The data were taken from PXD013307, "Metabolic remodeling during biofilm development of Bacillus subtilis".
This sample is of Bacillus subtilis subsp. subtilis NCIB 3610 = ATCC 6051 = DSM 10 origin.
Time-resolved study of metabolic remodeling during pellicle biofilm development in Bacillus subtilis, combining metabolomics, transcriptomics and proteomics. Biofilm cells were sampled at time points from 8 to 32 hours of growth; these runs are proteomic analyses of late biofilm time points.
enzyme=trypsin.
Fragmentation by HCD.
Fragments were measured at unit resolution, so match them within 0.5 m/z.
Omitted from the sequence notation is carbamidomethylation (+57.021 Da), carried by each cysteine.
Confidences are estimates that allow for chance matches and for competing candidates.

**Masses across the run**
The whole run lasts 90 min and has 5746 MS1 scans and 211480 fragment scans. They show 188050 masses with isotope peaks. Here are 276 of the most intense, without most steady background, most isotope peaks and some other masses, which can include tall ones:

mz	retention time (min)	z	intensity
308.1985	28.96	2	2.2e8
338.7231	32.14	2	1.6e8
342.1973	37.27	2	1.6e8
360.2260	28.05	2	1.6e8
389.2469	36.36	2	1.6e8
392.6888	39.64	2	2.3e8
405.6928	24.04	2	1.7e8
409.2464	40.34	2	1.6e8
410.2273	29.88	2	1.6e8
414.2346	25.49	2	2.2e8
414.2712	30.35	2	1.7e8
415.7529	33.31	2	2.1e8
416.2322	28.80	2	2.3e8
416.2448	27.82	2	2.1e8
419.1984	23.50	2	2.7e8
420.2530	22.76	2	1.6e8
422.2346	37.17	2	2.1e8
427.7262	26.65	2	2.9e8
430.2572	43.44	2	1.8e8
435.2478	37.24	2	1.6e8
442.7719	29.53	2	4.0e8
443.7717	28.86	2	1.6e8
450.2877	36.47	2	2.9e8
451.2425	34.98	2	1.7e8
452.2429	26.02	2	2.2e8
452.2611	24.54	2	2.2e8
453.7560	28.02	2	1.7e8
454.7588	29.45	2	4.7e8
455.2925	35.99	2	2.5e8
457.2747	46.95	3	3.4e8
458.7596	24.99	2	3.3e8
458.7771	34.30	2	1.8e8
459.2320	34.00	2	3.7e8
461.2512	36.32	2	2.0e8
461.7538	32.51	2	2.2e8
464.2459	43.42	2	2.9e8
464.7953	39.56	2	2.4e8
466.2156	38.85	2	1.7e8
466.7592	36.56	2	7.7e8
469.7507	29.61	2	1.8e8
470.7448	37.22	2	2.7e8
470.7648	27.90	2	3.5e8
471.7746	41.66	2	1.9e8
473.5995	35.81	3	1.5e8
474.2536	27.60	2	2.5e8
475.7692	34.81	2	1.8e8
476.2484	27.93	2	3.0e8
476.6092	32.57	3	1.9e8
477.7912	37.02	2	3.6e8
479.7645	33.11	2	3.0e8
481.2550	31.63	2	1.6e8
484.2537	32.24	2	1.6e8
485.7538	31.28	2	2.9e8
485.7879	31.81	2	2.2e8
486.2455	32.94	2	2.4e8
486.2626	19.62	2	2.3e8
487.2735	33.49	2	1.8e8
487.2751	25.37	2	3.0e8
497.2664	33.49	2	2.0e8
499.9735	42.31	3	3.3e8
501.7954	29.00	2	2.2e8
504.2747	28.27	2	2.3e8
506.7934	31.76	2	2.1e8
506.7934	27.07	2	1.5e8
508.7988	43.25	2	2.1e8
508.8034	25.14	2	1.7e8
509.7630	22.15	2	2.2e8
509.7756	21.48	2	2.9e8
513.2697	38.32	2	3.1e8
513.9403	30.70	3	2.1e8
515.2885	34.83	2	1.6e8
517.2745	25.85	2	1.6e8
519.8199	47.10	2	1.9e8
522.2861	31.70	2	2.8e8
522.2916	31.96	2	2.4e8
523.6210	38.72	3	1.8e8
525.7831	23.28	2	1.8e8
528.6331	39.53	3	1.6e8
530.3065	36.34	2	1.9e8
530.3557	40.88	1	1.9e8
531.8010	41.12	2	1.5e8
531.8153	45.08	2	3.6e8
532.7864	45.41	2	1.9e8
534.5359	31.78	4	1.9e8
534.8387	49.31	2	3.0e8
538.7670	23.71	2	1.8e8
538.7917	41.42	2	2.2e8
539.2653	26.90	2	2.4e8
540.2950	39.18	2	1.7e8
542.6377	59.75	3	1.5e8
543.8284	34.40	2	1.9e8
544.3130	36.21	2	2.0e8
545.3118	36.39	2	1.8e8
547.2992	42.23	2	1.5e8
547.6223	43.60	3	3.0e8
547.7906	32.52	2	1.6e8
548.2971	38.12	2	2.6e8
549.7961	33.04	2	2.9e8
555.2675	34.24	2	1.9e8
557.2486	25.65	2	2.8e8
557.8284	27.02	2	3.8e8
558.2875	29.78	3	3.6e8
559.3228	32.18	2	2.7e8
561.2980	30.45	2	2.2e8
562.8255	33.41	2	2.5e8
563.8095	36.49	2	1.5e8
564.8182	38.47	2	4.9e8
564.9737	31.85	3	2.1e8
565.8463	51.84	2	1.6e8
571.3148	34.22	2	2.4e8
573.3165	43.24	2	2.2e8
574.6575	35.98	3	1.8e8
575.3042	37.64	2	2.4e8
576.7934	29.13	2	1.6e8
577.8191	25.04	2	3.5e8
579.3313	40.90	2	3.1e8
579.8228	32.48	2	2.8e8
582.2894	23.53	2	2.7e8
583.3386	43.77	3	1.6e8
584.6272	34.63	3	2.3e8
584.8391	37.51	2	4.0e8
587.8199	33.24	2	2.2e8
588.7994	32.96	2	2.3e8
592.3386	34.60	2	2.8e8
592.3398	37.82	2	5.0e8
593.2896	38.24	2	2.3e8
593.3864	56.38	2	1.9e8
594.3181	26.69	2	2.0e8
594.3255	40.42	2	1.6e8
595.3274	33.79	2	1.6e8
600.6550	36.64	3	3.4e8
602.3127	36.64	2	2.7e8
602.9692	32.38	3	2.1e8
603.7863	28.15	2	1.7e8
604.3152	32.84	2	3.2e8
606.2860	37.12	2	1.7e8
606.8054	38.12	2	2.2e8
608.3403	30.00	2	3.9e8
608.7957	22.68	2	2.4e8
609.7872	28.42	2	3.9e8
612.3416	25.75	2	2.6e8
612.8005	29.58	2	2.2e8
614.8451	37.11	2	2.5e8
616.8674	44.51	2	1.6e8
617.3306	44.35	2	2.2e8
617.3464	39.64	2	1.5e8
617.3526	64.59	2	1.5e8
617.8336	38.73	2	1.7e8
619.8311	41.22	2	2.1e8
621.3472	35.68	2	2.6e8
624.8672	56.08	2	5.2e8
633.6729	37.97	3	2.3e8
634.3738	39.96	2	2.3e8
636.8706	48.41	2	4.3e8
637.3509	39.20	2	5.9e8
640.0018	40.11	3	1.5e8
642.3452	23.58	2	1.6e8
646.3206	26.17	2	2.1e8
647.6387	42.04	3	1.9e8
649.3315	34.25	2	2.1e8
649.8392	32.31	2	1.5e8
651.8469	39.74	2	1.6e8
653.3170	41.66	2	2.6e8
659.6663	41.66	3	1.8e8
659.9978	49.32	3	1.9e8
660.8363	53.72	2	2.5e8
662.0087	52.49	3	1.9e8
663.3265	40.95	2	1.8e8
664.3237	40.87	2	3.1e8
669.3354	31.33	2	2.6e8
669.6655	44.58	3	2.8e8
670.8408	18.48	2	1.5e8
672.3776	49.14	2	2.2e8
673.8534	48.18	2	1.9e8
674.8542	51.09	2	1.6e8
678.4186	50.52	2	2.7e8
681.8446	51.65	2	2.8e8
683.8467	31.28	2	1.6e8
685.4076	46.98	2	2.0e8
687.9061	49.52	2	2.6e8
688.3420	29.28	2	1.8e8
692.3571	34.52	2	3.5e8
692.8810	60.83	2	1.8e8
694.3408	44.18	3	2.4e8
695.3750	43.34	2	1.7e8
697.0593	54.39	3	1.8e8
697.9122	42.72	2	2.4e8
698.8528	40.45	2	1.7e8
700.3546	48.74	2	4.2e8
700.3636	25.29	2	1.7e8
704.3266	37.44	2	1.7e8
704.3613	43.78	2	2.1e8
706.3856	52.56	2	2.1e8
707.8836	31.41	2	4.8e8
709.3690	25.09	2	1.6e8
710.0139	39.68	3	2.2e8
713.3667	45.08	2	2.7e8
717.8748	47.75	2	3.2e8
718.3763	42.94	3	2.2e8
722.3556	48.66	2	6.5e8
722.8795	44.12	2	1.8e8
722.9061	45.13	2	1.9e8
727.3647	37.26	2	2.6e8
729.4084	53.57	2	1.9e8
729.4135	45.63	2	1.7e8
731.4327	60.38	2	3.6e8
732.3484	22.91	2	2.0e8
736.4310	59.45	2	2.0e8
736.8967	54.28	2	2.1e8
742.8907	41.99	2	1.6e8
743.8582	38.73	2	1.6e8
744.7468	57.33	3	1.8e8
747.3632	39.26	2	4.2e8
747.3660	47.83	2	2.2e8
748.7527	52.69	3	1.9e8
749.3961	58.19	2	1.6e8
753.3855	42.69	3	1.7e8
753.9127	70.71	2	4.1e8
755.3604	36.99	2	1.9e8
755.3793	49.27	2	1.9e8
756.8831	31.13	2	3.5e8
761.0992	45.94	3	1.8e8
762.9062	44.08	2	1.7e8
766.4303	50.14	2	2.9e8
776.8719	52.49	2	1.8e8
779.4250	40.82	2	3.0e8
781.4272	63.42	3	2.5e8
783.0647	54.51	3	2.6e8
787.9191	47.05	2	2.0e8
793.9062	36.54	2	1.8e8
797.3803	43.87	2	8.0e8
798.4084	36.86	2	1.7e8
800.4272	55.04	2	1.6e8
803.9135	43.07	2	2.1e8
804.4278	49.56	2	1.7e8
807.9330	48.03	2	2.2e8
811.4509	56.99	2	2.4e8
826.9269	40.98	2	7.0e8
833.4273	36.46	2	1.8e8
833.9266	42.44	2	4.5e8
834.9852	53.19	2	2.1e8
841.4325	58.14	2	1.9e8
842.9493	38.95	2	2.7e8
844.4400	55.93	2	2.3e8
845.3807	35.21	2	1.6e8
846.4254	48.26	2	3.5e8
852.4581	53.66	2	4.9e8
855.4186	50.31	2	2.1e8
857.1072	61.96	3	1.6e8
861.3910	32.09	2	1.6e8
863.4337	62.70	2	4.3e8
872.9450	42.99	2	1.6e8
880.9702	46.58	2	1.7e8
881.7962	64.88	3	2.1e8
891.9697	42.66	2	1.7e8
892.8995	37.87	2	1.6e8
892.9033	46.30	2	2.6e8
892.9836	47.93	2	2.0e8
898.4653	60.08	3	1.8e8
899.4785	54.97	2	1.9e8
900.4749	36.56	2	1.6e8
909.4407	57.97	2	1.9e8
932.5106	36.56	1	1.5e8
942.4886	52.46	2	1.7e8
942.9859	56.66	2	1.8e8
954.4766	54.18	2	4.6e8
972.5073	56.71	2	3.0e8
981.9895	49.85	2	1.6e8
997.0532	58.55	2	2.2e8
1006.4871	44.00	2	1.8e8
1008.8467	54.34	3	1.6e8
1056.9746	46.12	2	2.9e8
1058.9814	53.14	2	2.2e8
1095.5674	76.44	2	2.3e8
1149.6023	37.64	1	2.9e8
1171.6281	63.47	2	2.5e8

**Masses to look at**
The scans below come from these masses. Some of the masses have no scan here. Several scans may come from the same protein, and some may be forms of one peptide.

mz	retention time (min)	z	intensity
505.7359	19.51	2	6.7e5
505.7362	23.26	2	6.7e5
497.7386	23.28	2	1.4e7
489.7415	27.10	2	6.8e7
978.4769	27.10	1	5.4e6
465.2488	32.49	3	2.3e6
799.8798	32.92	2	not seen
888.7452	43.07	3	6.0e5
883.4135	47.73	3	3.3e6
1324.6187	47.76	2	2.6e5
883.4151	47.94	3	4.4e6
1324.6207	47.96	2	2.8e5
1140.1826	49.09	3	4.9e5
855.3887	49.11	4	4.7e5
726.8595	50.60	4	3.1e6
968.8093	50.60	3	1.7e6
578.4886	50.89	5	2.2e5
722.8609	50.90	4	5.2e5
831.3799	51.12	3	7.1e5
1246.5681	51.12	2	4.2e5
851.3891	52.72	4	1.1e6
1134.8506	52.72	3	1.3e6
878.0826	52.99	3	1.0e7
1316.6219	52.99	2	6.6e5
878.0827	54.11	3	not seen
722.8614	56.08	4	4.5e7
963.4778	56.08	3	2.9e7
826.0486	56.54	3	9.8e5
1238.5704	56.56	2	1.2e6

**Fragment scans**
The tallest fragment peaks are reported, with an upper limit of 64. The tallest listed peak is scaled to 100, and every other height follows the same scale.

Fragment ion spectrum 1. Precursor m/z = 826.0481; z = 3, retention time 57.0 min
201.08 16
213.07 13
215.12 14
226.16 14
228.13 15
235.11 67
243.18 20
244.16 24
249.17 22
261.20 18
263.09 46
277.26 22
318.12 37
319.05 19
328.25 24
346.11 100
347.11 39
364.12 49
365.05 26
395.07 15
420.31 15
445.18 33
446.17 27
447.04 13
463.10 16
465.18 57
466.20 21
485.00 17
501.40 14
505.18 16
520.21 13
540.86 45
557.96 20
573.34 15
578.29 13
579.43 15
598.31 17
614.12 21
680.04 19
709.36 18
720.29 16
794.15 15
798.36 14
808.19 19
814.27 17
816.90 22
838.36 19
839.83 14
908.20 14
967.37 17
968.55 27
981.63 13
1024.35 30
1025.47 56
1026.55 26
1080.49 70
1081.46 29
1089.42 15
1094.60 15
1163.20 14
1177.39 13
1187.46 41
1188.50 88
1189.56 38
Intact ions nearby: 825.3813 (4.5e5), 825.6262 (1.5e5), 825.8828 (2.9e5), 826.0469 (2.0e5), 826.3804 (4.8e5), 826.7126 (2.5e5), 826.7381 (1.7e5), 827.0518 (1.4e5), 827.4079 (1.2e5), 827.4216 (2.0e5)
What each peak is: y5 = 505.18; y10 = 1080.49; y10^2 = 540.86; b2 +LY = 277.26; b6 = 709.36; b11^2 = 614.12; a2 = 249.17; y10 isotope = 1081.46
Candidates:
1. LYMSVDMEGISGLPDDTFVDSGK	tentative, 60%

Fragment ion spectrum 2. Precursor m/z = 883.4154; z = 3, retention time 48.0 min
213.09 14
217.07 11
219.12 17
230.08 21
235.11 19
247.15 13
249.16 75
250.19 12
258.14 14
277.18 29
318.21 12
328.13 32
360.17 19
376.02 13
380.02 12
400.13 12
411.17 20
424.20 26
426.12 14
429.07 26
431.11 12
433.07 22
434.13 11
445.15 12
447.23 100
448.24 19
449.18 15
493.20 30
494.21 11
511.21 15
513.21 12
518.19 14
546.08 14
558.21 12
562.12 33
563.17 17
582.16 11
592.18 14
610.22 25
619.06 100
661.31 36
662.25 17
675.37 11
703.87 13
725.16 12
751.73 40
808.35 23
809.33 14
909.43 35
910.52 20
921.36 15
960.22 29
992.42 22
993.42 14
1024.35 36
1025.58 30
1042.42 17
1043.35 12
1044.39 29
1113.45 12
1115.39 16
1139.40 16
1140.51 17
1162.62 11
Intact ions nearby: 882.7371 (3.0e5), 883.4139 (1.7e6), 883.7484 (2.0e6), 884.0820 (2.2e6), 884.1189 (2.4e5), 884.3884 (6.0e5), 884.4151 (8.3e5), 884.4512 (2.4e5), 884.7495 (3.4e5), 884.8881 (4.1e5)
What each peak is: y3 +GKR = 360.17; y4 +S = 447.23; y5 +D = 562.12; y6 +V = 661.31; y7 +F = 808.35; y8 +T = 909.43; y10 +DD = 1139.40; y11^2 +P = 619.06; y12^2 +L = 675.37; y13^2 +G = 703.87; y21^2 = 1113.45; b2 +LY = 277.18; b3 +M(+15.99) = 424.20; b4 +S = 511.21; b5 +V = 610.22; b9 = 1042.42; b17^2 = 921.36; b19^2 +FV = 1044.39; b5-18 = 592.18; a2 = 249.16; b4-18 or b8^2 = 493.20; y9 or b9-18 = 1024.35; y4 isotope = 448.24; y6 isotope = 662.25; y7 isotope = 809.33; y8 isotope = 910.52; b9 isotope = 1043.35
Candidates:
1. LYM(+15.99)SVDMEGISGLPDDTFVDSGKR	firm, 99%

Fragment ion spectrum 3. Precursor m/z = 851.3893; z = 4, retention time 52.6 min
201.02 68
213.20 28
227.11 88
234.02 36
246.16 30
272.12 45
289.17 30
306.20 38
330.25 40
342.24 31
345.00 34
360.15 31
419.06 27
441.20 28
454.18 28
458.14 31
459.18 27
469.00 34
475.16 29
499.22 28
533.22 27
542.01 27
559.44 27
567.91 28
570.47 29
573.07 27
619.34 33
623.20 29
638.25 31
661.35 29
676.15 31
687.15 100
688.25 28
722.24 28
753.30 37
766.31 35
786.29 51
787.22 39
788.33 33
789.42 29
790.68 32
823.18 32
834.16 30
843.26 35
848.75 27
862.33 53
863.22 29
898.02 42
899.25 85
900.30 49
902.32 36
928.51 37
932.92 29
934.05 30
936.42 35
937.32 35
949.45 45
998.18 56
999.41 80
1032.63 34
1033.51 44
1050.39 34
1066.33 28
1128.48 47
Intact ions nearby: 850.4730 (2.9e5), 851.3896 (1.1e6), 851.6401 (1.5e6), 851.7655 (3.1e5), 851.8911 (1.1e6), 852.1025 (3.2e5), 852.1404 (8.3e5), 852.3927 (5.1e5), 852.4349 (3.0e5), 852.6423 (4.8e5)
What each peak is: y2 +SK = 234.02; y4 +SH = 458.14; y5 +D = 573.07; y6 +N = 687.15; y7 +V = 786.29; y8 +L = 899.25; y17^2 = 932.92; b2 +LI = 227.11; b8 = 902.32; b9^2 +Y = 533.22; y6 isotope = 688.25; y8 isotope = 900.30
Candidates:
1. LIMTEEANYCIAEAFNSGCTEVLVNDSHSK	good, 90%

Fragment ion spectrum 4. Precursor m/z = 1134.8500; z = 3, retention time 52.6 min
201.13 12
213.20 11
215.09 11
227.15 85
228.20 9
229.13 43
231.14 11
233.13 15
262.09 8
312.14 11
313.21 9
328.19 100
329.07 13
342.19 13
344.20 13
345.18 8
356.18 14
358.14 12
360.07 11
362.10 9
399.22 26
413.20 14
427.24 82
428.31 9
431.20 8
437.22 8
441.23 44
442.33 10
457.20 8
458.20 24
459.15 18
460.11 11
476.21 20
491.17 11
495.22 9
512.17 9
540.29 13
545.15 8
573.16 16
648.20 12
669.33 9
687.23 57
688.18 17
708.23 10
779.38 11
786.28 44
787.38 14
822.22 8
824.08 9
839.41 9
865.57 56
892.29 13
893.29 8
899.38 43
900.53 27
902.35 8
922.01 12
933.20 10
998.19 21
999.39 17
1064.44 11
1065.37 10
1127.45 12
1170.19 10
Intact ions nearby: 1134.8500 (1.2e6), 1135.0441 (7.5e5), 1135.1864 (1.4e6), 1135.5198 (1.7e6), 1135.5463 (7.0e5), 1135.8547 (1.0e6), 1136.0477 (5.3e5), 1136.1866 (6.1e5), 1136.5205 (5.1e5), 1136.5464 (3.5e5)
Same neutral mass as scan 3, in a different charge state and at about the same time. The peaks in common include that scan's b2, b8, y4, y5, y6, y7 and y8.
What each peak is: y4 = 458.20; y5 +D = 573.16; y6 +N = 687.23; y6^2 = 344.20; y7 +V = 786.28; y8 +L = 899.38; y10 +EV = 1127.45; y15^2 = 824.08; b2 +LI = 227.15; b3 +M = 358.14; b8 = 902.35; a4 = 431.20; b4-18 or y4-17 = 441.23; y17^2 or y25-18^3 = 933.20; y6 isotope = 688.18; y7 isotope = 787.38; y8 isotope = 900.53
Candidates:
1. LIMTEEANYCIAEAFNSGCTEVLVNDSHSK	good, 90%

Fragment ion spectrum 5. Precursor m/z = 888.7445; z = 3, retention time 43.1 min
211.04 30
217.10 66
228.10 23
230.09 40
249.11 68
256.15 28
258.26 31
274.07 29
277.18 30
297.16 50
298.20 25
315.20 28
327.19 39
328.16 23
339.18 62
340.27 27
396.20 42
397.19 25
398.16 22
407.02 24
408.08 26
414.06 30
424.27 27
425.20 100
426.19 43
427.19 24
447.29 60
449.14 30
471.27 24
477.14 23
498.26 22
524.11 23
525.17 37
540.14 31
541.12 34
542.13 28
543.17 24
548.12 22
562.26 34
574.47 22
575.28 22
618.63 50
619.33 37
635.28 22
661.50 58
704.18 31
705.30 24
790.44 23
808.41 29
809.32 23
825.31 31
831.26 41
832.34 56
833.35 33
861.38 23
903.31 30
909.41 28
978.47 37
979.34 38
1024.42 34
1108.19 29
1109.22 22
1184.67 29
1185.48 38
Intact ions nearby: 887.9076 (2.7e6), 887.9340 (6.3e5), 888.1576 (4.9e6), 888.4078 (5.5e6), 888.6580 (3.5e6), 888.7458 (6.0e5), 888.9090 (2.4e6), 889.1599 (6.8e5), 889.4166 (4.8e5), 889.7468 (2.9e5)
Compared with scan 2, this peptide measures about 15.99 Da heavier. Recurring here: scan 2's b2, b3, y4, y5, y6, y7, y8 and y13^2.
What each peak is: y4 = 447.29; y5 +D = 562.26; y6 +V = 661.50; y7 +F = 808.41; y8 +T = 909.41; y9 +D = 1024.42; y13^2 = 704.18; y16^2 +GIS = 832.34; b2 +LY = 277.18; b3 +M(+15.99) = 424.27; y7-18 = 790.44; a2 = 249.11; a3 = 396.20
Candidates:
1. LYM(+15.99)SVDM(+15.99)EGISGLPDDTFVDSGKR	good, 90%

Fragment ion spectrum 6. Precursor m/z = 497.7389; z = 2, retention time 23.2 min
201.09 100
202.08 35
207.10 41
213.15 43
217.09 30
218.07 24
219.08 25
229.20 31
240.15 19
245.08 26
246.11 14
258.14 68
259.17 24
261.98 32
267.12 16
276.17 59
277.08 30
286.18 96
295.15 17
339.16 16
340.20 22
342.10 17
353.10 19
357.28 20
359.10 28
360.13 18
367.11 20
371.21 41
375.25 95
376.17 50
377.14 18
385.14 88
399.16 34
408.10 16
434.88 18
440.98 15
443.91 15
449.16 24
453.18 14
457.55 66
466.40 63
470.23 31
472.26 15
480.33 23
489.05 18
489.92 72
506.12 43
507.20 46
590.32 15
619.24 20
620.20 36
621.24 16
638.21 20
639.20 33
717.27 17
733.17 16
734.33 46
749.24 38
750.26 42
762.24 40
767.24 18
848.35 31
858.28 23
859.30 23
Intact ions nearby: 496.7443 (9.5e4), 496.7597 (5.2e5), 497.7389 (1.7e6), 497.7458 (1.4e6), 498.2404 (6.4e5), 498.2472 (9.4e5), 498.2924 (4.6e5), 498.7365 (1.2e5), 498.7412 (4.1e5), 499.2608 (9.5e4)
What each peak is: y2 +EK = 276.17; y3 +V = 375.25; y4 +M = 506.12; y5 +L = 619.24; b2 +M(+15.99)N = 261.98; b5 +NLM = 620.20; b7 +VE = 848.35; y3-18 = 357.28; b2-17 = 245.08; b3-17 = 359.10; b4-17 = 472.26; b5 isotope = 621.24
Candidates:
1. M(+15.99)NNLMVEK	firm, 99%

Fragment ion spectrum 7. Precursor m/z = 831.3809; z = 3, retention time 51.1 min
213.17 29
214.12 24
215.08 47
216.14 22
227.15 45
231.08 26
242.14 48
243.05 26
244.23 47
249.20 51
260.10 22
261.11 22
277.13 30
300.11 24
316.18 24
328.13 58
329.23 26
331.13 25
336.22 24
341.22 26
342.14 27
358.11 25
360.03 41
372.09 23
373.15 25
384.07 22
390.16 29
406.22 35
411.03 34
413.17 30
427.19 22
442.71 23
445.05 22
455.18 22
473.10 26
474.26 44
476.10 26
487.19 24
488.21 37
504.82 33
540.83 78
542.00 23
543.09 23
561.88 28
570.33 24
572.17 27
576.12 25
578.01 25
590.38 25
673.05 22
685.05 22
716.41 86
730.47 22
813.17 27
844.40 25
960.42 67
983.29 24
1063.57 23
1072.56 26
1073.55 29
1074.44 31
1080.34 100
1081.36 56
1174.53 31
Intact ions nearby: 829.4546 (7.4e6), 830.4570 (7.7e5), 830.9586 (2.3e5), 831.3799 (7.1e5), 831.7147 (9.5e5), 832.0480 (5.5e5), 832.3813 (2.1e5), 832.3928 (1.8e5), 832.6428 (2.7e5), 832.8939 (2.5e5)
What each peak is: y4 = 406.22; y9 = 983.29; y10 +P = 1080.34; y10^2 = 540.83; b2 +LY = 277.13; b15^2 = 813.17; y5-18 = 487.19; b3-18 = 390.16; b5-18 = 576.12; a2 = 249.20; y10 isotope = 1081.36
Candidates:
1. LYMSVDM(+15.99)EGISGLPDDTFVDSGK	tentative, 50%
2. LYM(+15.99)SVDMEGISGLPDDTFVDSGK	speculative, 10%

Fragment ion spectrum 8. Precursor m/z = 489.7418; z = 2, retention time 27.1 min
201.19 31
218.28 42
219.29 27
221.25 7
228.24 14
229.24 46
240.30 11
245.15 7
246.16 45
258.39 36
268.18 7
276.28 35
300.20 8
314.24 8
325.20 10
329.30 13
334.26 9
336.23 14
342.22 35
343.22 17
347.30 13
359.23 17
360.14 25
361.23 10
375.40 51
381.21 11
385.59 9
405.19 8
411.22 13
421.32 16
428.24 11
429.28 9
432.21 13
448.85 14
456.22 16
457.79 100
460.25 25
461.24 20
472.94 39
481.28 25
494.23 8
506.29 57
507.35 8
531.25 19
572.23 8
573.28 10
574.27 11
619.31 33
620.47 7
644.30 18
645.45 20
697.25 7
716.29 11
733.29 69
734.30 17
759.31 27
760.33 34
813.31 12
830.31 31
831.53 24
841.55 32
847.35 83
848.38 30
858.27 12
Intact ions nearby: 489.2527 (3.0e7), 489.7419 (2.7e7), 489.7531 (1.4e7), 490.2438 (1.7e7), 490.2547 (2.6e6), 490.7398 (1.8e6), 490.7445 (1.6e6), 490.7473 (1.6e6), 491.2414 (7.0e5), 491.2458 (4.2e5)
Relative to scan 6, the neutral mass is about 15.99 Da lighter. Shared peaks include that scan's y2, y3, y4 and y5. Moved by the same mass: that scan's b2 to 246.16.
What each peak is: y2 +EK = 276.28; y3 +V = 375.40; y4 +M = 506.29; y5 +L = 619.31; y6 +N = 733.29; y7 +N = 847.35; b2 +MN = 246.16; b3 +N = 360.14; b3-18 = 342.22; b4-17 = 456.22; a2 = 218.28; y4 isotope = 507.35; y5 isotope = 620.47; y6 isotope = 734.30; y7 isotope = 848.38
Candidates:
1. MNNLMVEK	firm, 99%

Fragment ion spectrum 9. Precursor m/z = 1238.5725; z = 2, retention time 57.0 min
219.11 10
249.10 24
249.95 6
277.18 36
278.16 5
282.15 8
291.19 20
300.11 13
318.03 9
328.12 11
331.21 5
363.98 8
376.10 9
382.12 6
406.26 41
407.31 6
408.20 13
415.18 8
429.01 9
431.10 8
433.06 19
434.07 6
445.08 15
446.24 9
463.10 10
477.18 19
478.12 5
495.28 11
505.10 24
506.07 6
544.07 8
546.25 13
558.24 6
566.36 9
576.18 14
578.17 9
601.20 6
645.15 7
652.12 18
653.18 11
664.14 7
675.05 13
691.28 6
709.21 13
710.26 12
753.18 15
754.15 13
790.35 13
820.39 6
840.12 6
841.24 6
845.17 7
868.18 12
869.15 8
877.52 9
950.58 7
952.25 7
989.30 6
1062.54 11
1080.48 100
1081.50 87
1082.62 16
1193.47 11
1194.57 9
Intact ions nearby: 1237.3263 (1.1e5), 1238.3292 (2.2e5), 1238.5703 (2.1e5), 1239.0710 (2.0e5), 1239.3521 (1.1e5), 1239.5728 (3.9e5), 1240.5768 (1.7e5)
What each peak is: y3 +SGK = 291.19; y4 +D = 406.26; y5 +V = 505.10; y6 +F = 652.12; y7 +T = 753.18; y8 +D = 868.18; y10 +PD = 1080.48; y11 +L = 1193.47; b2 +LY = 277.18; b3 +M = 408.20; b4 +S = 495.28; b6 +VD = 709.21; y10-18 = 1062.54; b4-18 = 477.18; b5-18 = 576.18; b6-18 = 691.28; a2 = 249.10; a5 = 566.36; y4 isotope = 407.31; b4-18 isotope = 478.12; y5 isotope = 506.07; y8 isotope = 869.15; y11 isotope = 1194.57
Candidates:
1. LYMSVDMEGISGLPDDTFVDSGK	firm, 99%

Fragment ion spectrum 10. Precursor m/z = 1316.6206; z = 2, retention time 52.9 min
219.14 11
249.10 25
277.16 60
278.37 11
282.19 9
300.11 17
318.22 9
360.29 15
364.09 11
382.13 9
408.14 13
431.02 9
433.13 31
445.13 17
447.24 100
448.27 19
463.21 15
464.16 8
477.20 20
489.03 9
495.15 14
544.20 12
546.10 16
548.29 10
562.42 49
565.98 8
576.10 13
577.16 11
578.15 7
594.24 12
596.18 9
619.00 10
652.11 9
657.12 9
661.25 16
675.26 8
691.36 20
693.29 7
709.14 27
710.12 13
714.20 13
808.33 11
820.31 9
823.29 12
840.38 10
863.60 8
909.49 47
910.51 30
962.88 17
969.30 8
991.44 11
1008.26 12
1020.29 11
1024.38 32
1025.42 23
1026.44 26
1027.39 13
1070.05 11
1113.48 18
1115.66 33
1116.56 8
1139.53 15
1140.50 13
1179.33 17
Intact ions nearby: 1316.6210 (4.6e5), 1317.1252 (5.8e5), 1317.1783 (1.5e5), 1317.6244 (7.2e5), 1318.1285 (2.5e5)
Against scan 2, the neutral mass is about 16.00 Da lighter. The peaks in common include that scan's b2, y3, y4, y5, y6, y7 and y8. Moved by the same mass: scan 2's b3 to 408.14, b4 to 495.15, b5 to 594.24, b9 to 1026.44.
What each peak is: y3 +GKR = 360.29; y4 +S = 447.24; y5 +D = 562.42; y6 +V = 661.25; y7 +F = 808.33; y8 +T = 909.49; y9 +D = 1024.38; b2 +LY = 277.16; b3 +M = 408.14; b4 +S = 495.15; b5 +V = 594.24; b7 +DM = 840.38; b8 +E = 969.30; b9 +G = 1026.44; b4-18 = 477.20; b6-18 = 691.36; a2 = 249.10; b10 or y10 = 1139.53; y4 isotope = 448.27; y8 isotope = 910.51; y9 isotope = 1025.42; b9 isotope = 1027.39
Candidates:
1. LYMSVDMEGISGLPDDTFVDSGKR	firm, 99%

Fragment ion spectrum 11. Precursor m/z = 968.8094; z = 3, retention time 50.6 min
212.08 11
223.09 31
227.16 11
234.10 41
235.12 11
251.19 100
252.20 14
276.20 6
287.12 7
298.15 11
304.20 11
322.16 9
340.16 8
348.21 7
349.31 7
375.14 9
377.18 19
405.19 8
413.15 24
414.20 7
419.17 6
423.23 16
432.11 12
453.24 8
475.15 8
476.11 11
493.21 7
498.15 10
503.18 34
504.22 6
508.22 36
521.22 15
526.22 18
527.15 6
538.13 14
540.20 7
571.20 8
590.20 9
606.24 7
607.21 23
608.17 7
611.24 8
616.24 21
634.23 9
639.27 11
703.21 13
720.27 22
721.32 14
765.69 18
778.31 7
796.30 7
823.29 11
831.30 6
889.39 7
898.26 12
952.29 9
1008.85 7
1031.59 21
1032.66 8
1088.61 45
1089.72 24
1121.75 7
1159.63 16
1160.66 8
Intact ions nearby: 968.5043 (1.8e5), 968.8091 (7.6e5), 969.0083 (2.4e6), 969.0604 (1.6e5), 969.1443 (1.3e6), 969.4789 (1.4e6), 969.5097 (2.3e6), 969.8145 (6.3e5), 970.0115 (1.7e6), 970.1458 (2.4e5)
What each peak is: y2 +FR = 322.16; y3 +T = 423.23; y3^2 = 212.08; y4 +D = 538.13; y7 +GLD = 823.29; y8 +E = 952.29; y9^2 +V = 526.22; y13^2 = 765.69; y18^2 = 1008.85; y20^2 +LI = 1121.75; b2 +LH = 251.19; b3 +P = 348.21; b8 = 889.39; y2-18 = 304.20; y3-18 = 405.19; y4-17 = 521.22; a2 = 223.09
Candidates:
1. LHPEADLISGDVKPFSM(+15.99)VEGLDDTFR	good, 90%

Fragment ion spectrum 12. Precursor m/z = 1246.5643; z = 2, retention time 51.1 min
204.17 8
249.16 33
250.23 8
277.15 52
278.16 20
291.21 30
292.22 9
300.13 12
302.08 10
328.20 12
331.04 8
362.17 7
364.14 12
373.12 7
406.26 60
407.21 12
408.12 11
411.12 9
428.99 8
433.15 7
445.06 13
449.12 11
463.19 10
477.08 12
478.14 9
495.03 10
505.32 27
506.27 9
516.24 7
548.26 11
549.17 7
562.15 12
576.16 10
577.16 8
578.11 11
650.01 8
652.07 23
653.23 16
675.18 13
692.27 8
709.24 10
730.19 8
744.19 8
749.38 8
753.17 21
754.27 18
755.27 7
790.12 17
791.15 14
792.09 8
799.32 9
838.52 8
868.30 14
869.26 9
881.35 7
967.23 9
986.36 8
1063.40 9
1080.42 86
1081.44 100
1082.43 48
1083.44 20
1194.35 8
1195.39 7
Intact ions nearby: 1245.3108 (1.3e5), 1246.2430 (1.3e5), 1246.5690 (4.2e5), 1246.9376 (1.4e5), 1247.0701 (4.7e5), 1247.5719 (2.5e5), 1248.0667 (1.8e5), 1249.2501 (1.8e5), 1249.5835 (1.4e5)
Compared with scan 9, the neutral mass is about 15.98 Da heavier. Shared peaks include that scan's b6, y3, y4, y5, y6, y7, y8 and y10.
What each peak is: y2 +GK = 204.17; y3 +S = 291.21; y4 +D = 406.26; y5 +V = 505.32; y6 +F = 652.07; y7 +T = 753.17; y8 +D = 868.30; y10 +PD = 1080.42; b2 +LY = 277.15; b4 +MS = 495.03; b6 +VD = 709.24; y10-17 = 1063.40; b4-18 = 477.08; b5-18 = 576.16; b8-18 = 967.23; a2 = 249.16; y4 isotope = 407.21; y5 isotope = 506.27; y8 isotope = 869.26
Candidates:
1. LYMSVDM(+15.99)EGISGLPDDTFVDSGK	firm, 99%

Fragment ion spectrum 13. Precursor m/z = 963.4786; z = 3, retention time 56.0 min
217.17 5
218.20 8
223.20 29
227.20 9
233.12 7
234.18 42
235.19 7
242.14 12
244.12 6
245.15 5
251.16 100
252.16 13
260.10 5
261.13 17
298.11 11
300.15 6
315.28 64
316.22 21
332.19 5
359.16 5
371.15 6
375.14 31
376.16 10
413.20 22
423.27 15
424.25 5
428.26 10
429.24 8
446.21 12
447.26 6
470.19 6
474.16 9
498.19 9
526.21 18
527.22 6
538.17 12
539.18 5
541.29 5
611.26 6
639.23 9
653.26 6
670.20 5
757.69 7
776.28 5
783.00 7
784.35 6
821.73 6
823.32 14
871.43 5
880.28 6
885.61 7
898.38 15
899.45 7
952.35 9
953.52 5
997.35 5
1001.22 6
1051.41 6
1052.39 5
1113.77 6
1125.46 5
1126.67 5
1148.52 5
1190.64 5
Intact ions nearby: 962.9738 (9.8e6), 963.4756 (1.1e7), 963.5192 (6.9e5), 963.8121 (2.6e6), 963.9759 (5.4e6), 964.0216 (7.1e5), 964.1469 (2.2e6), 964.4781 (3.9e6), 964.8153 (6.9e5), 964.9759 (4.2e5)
Against scan 11, the neutral mass is about 15.99 Da lighter. The peaks in common include that scan's b2, y3, y4, y7, y8 and y9^2.
What each peak is: y3 +TFR = 423.27; y4 +D = 538.17; y5 +D = 653.26; y7 +GL = 823.32; y8 +E = 952.35; y9 +V = 1051.41; y9^2 = 526.21; b2 +LH = 251.16; b6^2 = 332.19; b7 +L = 776.28; b11 = 1148.52; b2-18 = 233.12; y3 isotope = 424.25; y4 isotope = 539.18; y8 isotope = 953.52; y9 isotope = 1052.39
Candidates:
1. LHPEADLISGDVKPFSMVEGLDDTFR	good, 90%

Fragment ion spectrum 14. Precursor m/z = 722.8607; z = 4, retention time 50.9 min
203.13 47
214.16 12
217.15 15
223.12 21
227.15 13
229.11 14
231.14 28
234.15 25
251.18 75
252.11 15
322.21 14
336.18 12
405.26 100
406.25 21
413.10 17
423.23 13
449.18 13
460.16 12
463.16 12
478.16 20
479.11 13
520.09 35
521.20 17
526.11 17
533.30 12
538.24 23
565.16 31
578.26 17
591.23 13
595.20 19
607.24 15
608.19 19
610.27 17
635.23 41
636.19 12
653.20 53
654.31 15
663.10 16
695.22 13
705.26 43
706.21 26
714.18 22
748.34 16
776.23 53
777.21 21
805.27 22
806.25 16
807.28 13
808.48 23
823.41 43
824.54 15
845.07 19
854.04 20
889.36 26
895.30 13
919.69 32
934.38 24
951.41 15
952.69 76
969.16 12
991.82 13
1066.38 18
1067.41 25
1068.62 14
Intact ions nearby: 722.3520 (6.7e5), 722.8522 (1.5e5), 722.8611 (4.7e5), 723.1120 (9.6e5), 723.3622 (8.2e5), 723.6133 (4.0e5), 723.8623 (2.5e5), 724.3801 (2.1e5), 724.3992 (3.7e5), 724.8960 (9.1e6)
Same neutral mass as scan 13, in a different charge state, but 5 min earlier. Recurring here: scan 13's b2, b7, y3, y4, y5, y7 and y8.
What each peak is: y2 +FR = 322.21; y3 +T = 423.23; y4 +D = 538.24; y5 +D = 653.20; y7 +GL = 823.41; y8 +E = 952.69; y19^3 = 705.26; b2 +LH = 251.18; b6 = 663.10; b7 +L = 776.23; b8 +I = 889.36; b16^2 = 854.04; b17^2 +M = 919.69; b18^2 +V = 969.16; y8-18 = 934.38; b16-18^2 = 845.07; a2 = 223.12; y5 isotope = 654.31; b7 isotope = 777.21; y7 isotope = 824.54
Candidates:
1. LHPEADLISGDVKPFSMVEGLDDTFR	firm, 99%

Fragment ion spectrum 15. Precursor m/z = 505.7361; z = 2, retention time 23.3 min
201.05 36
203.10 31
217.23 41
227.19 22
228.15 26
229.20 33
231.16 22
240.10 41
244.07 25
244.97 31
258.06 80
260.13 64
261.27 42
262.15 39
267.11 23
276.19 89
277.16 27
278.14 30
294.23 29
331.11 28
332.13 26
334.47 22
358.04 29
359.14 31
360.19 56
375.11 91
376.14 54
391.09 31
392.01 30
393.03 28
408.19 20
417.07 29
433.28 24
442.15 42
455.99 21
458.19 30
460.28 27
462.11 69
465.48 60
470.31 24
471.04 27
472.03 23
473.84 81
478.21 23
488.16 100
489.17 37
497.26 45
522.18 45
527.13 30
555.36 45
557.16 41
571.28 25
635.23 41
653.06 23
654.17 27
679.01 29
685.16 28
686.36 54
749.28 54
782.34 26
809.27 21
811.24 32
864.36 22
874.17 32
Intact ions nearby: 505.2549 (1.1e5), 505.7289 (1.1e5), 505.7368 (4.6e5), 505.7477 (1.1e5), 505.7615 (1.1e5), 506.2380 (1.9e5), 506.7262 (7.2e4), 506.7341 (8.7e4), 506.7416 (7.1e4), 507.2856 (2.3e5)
Compared with scan 6, this peptide measures about 15.99 Da heavier. The peaks in common include that scan's y2 and y3. Moved by the same mass: scan 6's b7 to 864.36, y4 to 522.18, y5 to 635.23.
What each peak is: y2 +EK = 276.19; y3 +V = 375.11; y4 +M(+15.99) = 522.18; y5 +L = 635.23; y6 +N = 749.28; b7 = 864.36; b2-18 = 244.07; b2-17 = 244.97; b3-18 = 358.04; b4-18 = 471.04
Candidates:
1. M(+15.99)NNLM(+15.99)VEK	firm, 99%

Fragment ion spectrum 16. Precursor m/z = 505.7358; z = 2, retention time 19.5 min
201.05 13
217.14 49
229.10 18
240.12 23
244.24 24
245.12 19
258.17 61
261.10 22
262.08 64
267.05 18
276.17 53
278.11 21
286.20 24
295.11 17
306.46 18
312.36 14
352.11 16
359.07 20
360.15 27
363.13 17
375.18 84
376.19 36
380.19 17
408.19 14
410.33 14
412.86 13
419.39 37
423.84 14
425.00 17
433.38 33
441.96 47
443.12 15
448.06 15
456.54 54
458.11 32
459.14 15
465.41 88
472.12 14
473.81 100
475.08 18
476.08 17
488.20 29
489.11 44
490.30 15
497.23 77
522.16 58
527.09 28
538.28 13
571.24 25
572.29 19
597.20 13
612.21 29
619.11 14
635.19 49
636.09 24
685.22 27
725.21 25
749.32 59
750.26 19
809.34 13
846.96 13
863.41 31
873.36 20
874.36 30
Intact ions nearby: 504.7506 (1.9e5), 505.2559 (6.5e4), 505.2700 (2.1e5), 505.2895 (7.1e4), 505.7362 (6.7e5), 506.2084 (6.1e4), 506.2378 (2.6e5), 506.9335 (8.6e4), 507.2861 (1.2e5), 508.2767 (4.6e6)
Same precursor as scan 15, but 4 min earlier. The peaks in common include that scan's y2, y3, y4, y5 and y6.
What each peak is: y2 +EK = 276.17; y3 +V = 375.18; y4 +M(+15.99) = 522.16; y5 +L = 635.19; y6 +N = 749.32; y7 +N = 863.41; b2 +M(+15.99)N = 262.08; b4 +NL = 489.11; b3-17 = 359.07; b4-17 = 472.12; b5-17 = 619.11; b4 isotope = 490.30; y6 isotope = 750.26
Candidates:
1. M(+15.99)NNLM(+15.99)VEK	firm, 99%

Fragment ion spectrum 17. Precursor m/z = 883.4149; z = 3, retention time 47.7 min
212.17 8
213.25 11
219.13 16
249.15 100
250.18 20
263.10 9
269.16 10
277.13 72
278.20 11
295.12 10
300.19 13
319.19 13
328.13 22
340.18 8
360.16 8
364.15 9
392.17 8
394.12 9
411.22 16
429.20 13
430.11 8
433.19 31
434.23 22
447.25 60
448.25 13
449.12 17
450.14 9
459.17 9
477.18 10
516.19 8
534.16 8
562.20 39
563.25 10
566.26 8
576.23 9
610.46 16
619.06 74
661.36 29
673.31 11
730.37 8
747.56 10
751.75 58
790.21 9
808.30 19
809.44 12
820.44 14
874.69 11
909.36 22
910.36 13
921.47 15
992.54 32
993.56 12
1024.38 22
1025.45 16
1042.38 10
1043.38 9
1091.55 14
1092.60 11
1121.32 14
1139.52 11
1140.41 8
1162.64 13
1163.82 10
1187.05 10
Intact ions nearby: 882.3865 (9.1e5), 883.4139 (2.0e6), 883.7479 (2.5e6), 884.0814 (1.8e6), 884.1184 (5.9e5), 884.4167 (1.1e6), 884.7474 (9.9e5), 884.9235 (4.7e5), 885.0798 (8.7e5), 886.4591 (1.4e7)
The same precursor as scan 2 and at about the same time. A modification may sit on another residue here, which would move the fragments between the two sites. Recurring here: that scan's y3, y4, y5, y6, y7, y8, y10 and y11^2.
What each peak is: y3 +GKR = 360.16; y4 +S = 447.25; y5 +D = 562.20; y6 +V = 661.36; y7 +F = 808.30; y8 +T = 909.36; y9 +D = 1024.38; y10 +D = 1139.52; y11^2 +P = 619.06; b2 +LY = 277.13; b9 = 1042.38; y4-18 = 429.20; b4-18 = 477.18; b5-18 = 576.23; a2 = 249.15; a5 = 566.26; y14^2 or y21^3 = 747.56; y4 isotope = 448.25; y5 isotope = 563.25; y7 isotope = 809.44; y8 isotope = 910.36; y9 isotope = 1025.45; y10 isotope = 1140.41
Candidates:
1. LYMSVDM(+15.99)EGISGLPDDTFVDSGKR	good, 95%

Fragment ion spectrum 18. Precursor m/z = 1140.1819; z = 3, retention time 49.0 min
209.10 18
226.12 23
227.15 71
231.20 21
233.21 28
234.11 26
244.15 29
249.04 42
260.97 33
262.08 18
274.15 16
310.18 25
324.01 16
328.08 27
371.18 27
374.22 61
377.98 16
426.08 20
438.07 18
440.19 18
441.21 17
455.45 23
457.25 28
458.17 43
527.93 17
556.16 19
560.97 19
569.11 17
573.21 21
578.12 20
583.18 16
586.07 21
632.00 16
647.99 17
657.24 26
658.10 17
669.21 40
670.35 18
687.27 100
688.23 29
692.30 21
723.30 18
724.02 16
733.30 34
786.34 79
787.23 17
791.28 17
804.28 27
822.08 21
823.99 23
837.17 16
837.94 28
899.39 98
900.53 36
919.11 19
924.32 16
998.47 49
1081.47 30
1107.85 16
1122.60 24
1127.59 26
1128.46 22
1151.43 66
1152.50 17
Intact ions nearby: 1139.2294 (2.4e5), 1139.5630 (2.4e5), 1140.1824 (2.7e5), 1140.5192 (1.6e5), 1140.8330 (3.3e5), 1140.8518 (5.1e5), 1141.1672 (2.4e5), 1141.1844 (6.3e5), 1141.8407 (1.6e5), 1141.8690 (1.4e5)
Relative to scan 4, this peptide measures about 16.00 Da heavier. Shared peaks include scan 4's b2, y4, y5, y6, y7, y8, y10 and y15^2. Shifted by that mass: scan 4's b3 to 374.22.
What each peak is: y2 +SK = 234.11; y3 +H = 371.18; y4 +S = 458.17; y5 +D = 573.21; y6 +N = 687.27; y7 +V = 786.34; y8 +L = 899.39; y9 +V = 998.47; y10 +E = 1127.59; y13^2 +GCT = 723.30; y15^2 +NS = 823.99; b2 +LI = 227.15; b3 +M(+15.99) = 374.22; b6 +TEE = 733.30; b7 +A = 804.28; b9 +NY = 1081.47; y4-18 = 440.19; y5-17 = 556.16; b2-18 = 209.10; b4-18 = 457.25; y6 isotope = 688.23; y7 isotope = 787.23; y8 isotope = 900.53; y10 isotope = 1128.46
Candidates:
1. LIM(+15.99)TEEANYCIAEAFNSGCTEVLVNDSHSK	firm, 99%

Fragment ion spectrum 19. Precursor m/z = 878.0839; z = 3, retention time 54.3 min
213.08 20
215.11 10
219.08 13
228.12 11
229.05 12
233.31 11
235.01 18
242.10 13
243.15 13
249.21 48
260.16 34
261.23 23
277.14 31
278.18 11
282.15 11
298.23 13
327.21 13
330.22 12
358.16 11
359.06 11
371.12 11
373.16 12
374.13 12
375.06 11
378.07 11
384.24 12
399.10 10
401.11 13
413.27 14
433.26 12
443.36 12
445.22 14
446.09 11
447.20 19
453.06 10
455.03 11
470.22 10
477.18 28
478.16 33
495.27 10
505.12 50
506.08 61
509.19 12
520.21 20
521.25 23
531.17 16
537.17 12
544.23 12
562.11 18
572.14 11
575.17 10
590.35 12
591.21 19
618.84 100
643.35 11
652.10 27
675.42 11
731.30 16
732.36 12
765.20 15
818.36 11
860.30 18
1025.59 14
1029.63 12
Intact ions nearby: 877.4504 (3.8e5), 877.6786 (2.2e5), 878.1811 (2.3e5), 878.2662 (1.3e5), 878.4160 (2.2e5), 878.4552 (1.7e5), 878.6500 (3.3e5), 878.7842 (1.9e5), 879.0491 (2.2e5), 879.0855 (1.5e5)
Same neutral mass as scan 10, at another charge. The peaks in common include that scan's b2, b4, y4 and y5.
What each peak is: y4 = 447.20; y5 +D = 562.11; y11^2 = 618.84; y12^2 +L = 675.42; b2 +LY = 277.14; b4 +MS = 495.27; y5-18 = 544.23; y6-18 = 643.35; b4-18 = 477.18; a2 = 249.21
Candidates:
1. LYMSVDMEGISGLPDDTFVDSGKR	good, 90%

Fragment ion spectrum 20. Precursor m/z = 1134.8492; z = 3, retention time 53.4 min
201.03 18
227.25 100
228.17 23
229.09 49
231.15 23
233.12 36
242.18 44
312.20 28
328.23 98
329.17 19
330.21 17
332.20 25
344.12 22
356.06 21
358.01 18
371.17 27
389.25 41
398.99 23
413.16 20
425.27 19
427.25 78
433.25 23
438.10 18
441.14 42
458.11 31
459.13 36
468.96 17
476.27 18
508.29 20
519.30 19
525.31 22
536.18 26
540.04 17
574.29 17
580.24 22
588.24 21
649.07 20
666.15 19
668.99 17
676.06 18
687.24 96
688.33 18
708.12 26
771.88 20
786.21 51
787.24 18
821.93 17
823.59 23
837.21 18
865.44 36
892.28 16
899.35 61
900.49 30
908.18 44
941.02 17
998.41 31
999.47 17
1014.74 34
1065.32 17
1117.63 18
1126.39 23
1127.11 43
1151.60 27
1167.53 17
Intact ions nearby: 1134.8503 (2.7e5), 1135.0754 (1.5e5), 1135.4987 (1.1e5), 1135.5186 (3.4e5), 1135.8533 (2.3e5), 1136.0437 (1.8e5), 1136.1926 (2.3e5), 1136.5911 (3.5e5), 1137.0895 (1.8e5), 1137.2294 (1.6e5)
Same neutral mass as scan 3, in a different charge state. Recurring here: that scan's y4, y6, y7 and y8.
What each peak is: y3 +HSK = 371.17; y4 +S = 458.11; y6 +ND = 687.24; y6^2 = 344.12; y7 +V = 786.21; y8 +L = 899.35; y9 +V = 998.41; b3 +LIM = 358.01; b4 +T = 459.13; b5 +E = 588.24; b9 = 1065.32; b4-18 or y4-17 = 441.14; y6 isotope = 688.33; y7 isotope = 787.24; y8 isotope = 900.49; y9 isotope = 999.47
Candidates:
1. LIMTEEANYCIAEAFNSGCTEVLVNDSHSK	good, 90%

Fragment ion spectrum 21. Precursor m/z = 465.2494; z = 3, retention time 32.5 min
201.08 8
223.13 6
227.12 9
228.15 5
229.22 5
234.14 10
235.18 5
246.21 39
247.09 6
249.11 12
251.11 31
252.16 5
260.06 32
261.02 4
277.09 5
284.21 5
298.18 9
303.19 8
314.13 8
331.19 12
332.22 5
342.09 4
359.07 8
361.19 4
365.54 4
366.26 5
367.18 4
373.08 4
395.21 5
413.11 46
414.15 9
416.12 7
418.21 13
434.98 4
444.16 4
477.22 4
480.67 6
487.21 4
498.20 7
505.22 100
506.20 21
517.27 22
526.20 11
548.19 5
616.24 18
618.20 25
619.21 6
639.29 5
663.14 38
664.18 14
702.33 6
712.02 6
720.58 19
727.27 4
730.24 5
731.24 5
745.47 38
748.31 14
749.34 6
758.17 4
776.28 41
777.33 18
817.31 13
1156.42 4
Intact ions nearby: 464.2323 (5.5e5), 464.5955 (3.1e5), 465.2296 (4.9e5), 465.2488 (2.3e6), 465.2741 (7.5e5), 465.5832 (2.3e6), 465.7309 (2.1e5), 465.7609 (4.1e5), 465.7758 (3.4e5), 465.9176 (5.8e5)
Against scan 14, this peptide measures about 1494.69 Da lighter. Shared peaks include that scan's b2, b6 and b7.
What each peak is: y2 +VK = 246.21; y3 +D = 361.19; y4 +G = 418.21; y5 +S = 505.22; y6 +I = 618.20; y7^2 +L = 366.26; b2 +LH = 251.11; b4 +PE = 477.22; b5 +A = 548.19; b6 +D = 663.14; b7 +L = 776.28; b10^2 +ISG = 517.27; y5-18 = 487.21; a2 = 223.13; y5 isotope = 506.20; y6 isotope = 619.21; b6 isotope = 664.18; b7 isotope = 777.33
Candidates:
1. LHPEADLISGDVK	firm, 99%

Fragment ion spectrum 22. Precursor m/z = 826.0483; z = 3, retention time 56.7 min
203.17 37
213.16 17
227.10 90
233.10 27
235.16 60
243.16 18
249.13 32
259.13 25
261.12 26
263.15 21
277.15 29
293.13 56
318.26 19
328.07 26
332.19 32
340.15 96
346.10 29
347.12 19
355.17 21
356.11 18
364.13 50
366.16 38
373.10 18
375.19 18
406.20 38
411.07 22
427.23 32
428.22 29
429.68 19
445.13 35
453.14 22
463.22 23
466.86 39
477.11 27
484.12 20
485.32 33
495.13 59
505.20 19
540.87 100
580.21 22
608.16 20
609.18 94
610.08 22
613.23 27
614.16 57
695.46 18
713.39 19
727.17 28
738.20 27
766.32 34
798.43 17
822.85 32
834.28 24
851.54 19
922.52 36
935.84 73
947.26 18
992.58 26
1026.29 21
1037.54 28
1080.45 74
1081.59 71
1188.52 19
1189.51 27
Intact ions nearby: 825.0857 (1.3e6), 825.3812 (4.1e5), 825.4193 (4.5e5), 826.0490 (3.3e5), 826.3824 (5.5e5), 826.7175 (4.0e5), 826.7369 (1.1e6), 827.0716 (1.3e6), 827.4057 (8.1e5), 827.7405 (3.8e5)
Same neutral mass as scan 9, at another charge and at about the same time. Shared peaks include scan 9's b2, b4, y4, y5 and y10.
What each peak is: y4 = 406.20; y5 +V = 505.20; y10 = 1080.45; y10^2 = 540.87; b2 +LY = 277.15; b4 +MS = 495.13; b11^2 = 614.16; b2-18 = 259.13; b4-18 = 477.11; a2 = 249.13
Candidates:
1. LYMSVDMEGISGLPDDTFVDSGK	good, 90%

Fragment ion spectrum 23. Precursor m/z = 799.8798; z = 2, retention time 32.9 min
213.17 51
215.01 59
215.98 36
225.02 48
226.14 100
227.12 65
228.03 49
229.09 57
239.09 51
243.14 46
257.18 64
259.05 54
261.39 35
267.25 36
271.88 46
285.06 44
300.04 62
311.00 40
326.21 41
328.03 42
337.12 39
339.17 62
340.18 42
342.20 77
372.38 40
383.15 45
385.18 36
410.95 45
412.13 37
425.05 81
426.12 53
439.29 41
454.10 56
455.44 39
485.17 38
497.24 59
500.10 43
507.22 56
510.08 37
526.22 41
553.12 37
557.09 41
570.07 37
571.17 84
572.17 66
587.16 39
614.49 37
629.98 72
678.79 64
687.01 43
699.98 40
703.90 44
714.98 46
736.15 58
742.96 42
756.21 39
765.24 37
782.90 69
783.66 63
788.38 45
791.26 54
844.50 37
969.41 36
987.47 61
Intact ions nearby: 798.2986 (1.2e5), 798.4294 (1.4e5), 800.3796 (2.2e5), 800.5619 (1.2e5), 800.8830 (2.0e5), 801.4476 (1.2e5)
What each peak is: none
Candidates: unidentified

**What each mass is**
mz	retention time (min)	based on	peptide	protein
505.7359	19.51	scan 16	M(+15.99)NNLM(+15.99)VEK	dppA
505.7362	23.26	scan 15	M(+15.99)NNLM(+15.99)VEK	dppA
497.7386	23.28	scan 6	M(+15.99)NNLMVEK	dppA
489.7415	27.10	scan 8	MNNLMVEK	dppA
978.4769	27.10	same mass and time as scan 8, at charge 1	MNNLMVEK	dppA
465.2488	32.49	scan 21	LHPEADLISGDVK	dppA
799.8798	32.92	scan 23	not assigned	-
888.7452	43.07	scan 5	LYM(+15.99)SVDM(+15.99)EGISGLPDDTFVDSGKR	dppA
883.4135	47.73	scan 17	LYMSVDM(+15.99)EGISGLPDDTFVDSGKR	dppA
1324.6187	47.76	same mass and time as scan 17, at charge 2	LYMSVDM(+15.99)EGISGLPDDTFVDSGKR	dppA
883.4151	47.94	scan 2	LYM(+15.99)SVDMEGISGLPDDTFVDSGKR	dppA
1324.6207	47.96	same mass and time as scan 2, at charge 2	LYM(+15.99)SVDMEGISGLPDDTFVDSGKR	dppA
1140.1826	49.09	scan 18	LIM(+15.99)TEEANYCIAEAFNSGCTEVLVNDSHSK	dppA
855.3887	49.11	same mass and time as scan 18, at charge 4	LIM(+15.99)TEEANYCIAEAFNSGCTEVLVNDSHSK	dppA
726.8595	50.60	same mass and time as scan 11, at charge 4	LHPEADLISGDVKPFSM(+15.99)VEGLDDTFR	dppA
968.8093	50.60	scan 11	LHPEADLISGDVKPFSM(+15.99)VEGLDDTFR	dppA
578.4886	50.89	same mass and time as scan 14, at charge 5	LHPEADLISGDVKPFSMVEGLDDTFR	dppA
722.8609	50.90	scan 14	LHPEADLISGDVKPFSMVEGLDDTFR	dppA
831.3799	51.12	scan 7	LYMSVDM(+15.99)EGISGLPDDTFVDSGK (only a guess)	dppA, if the peptide is right
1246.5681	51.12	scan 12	LYMSVDM(+15.99)EGISGLPDDTFVDSGK	dppA
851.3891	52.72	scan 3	LIMTEEANYCIAEAFNSGCTEVLVNDSHSK	dppA
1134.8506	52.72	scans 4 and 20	LIMTEEANYCIAEAFNSGCTEVLVNDSHSK	dppA
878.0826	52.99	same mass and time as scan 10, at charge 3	LYMSVDMEGISGLPDDTFVDSGKR	dppA
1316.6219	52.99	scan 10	LYMSVDMEGISGLPDDTFVDSGKR	dppA
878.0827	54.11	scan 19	LYMSVDMEGISGLPDDTFVDSGKR	dppA
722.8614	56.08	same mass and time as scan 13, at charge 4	LHPEADLISGDVKPFSMVEGLDDTFR	dppA
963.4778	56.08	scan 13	LHPEADLISGDVKPFSMVEGLDDTFR	dppA
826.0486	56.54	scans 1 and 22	LYMSVDMEGISGLPDDTFVDSGK	dppA
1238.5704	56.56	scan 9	LYMSVDMEGISGLPDDTFVDSGK	dppA

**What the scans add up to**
- Scans 2, 3, 4, 5, 6, 8, 9, 10, 11, 12, 13, 14, 15, 16, 17, 18, 19, 20, 21 and 22: 6 peptides of D-aminopeptidase (dppA, P26902). These scans cover residues 3-26 and 33-96 of its 274 residues. Scans 1 and 7 may belong here too.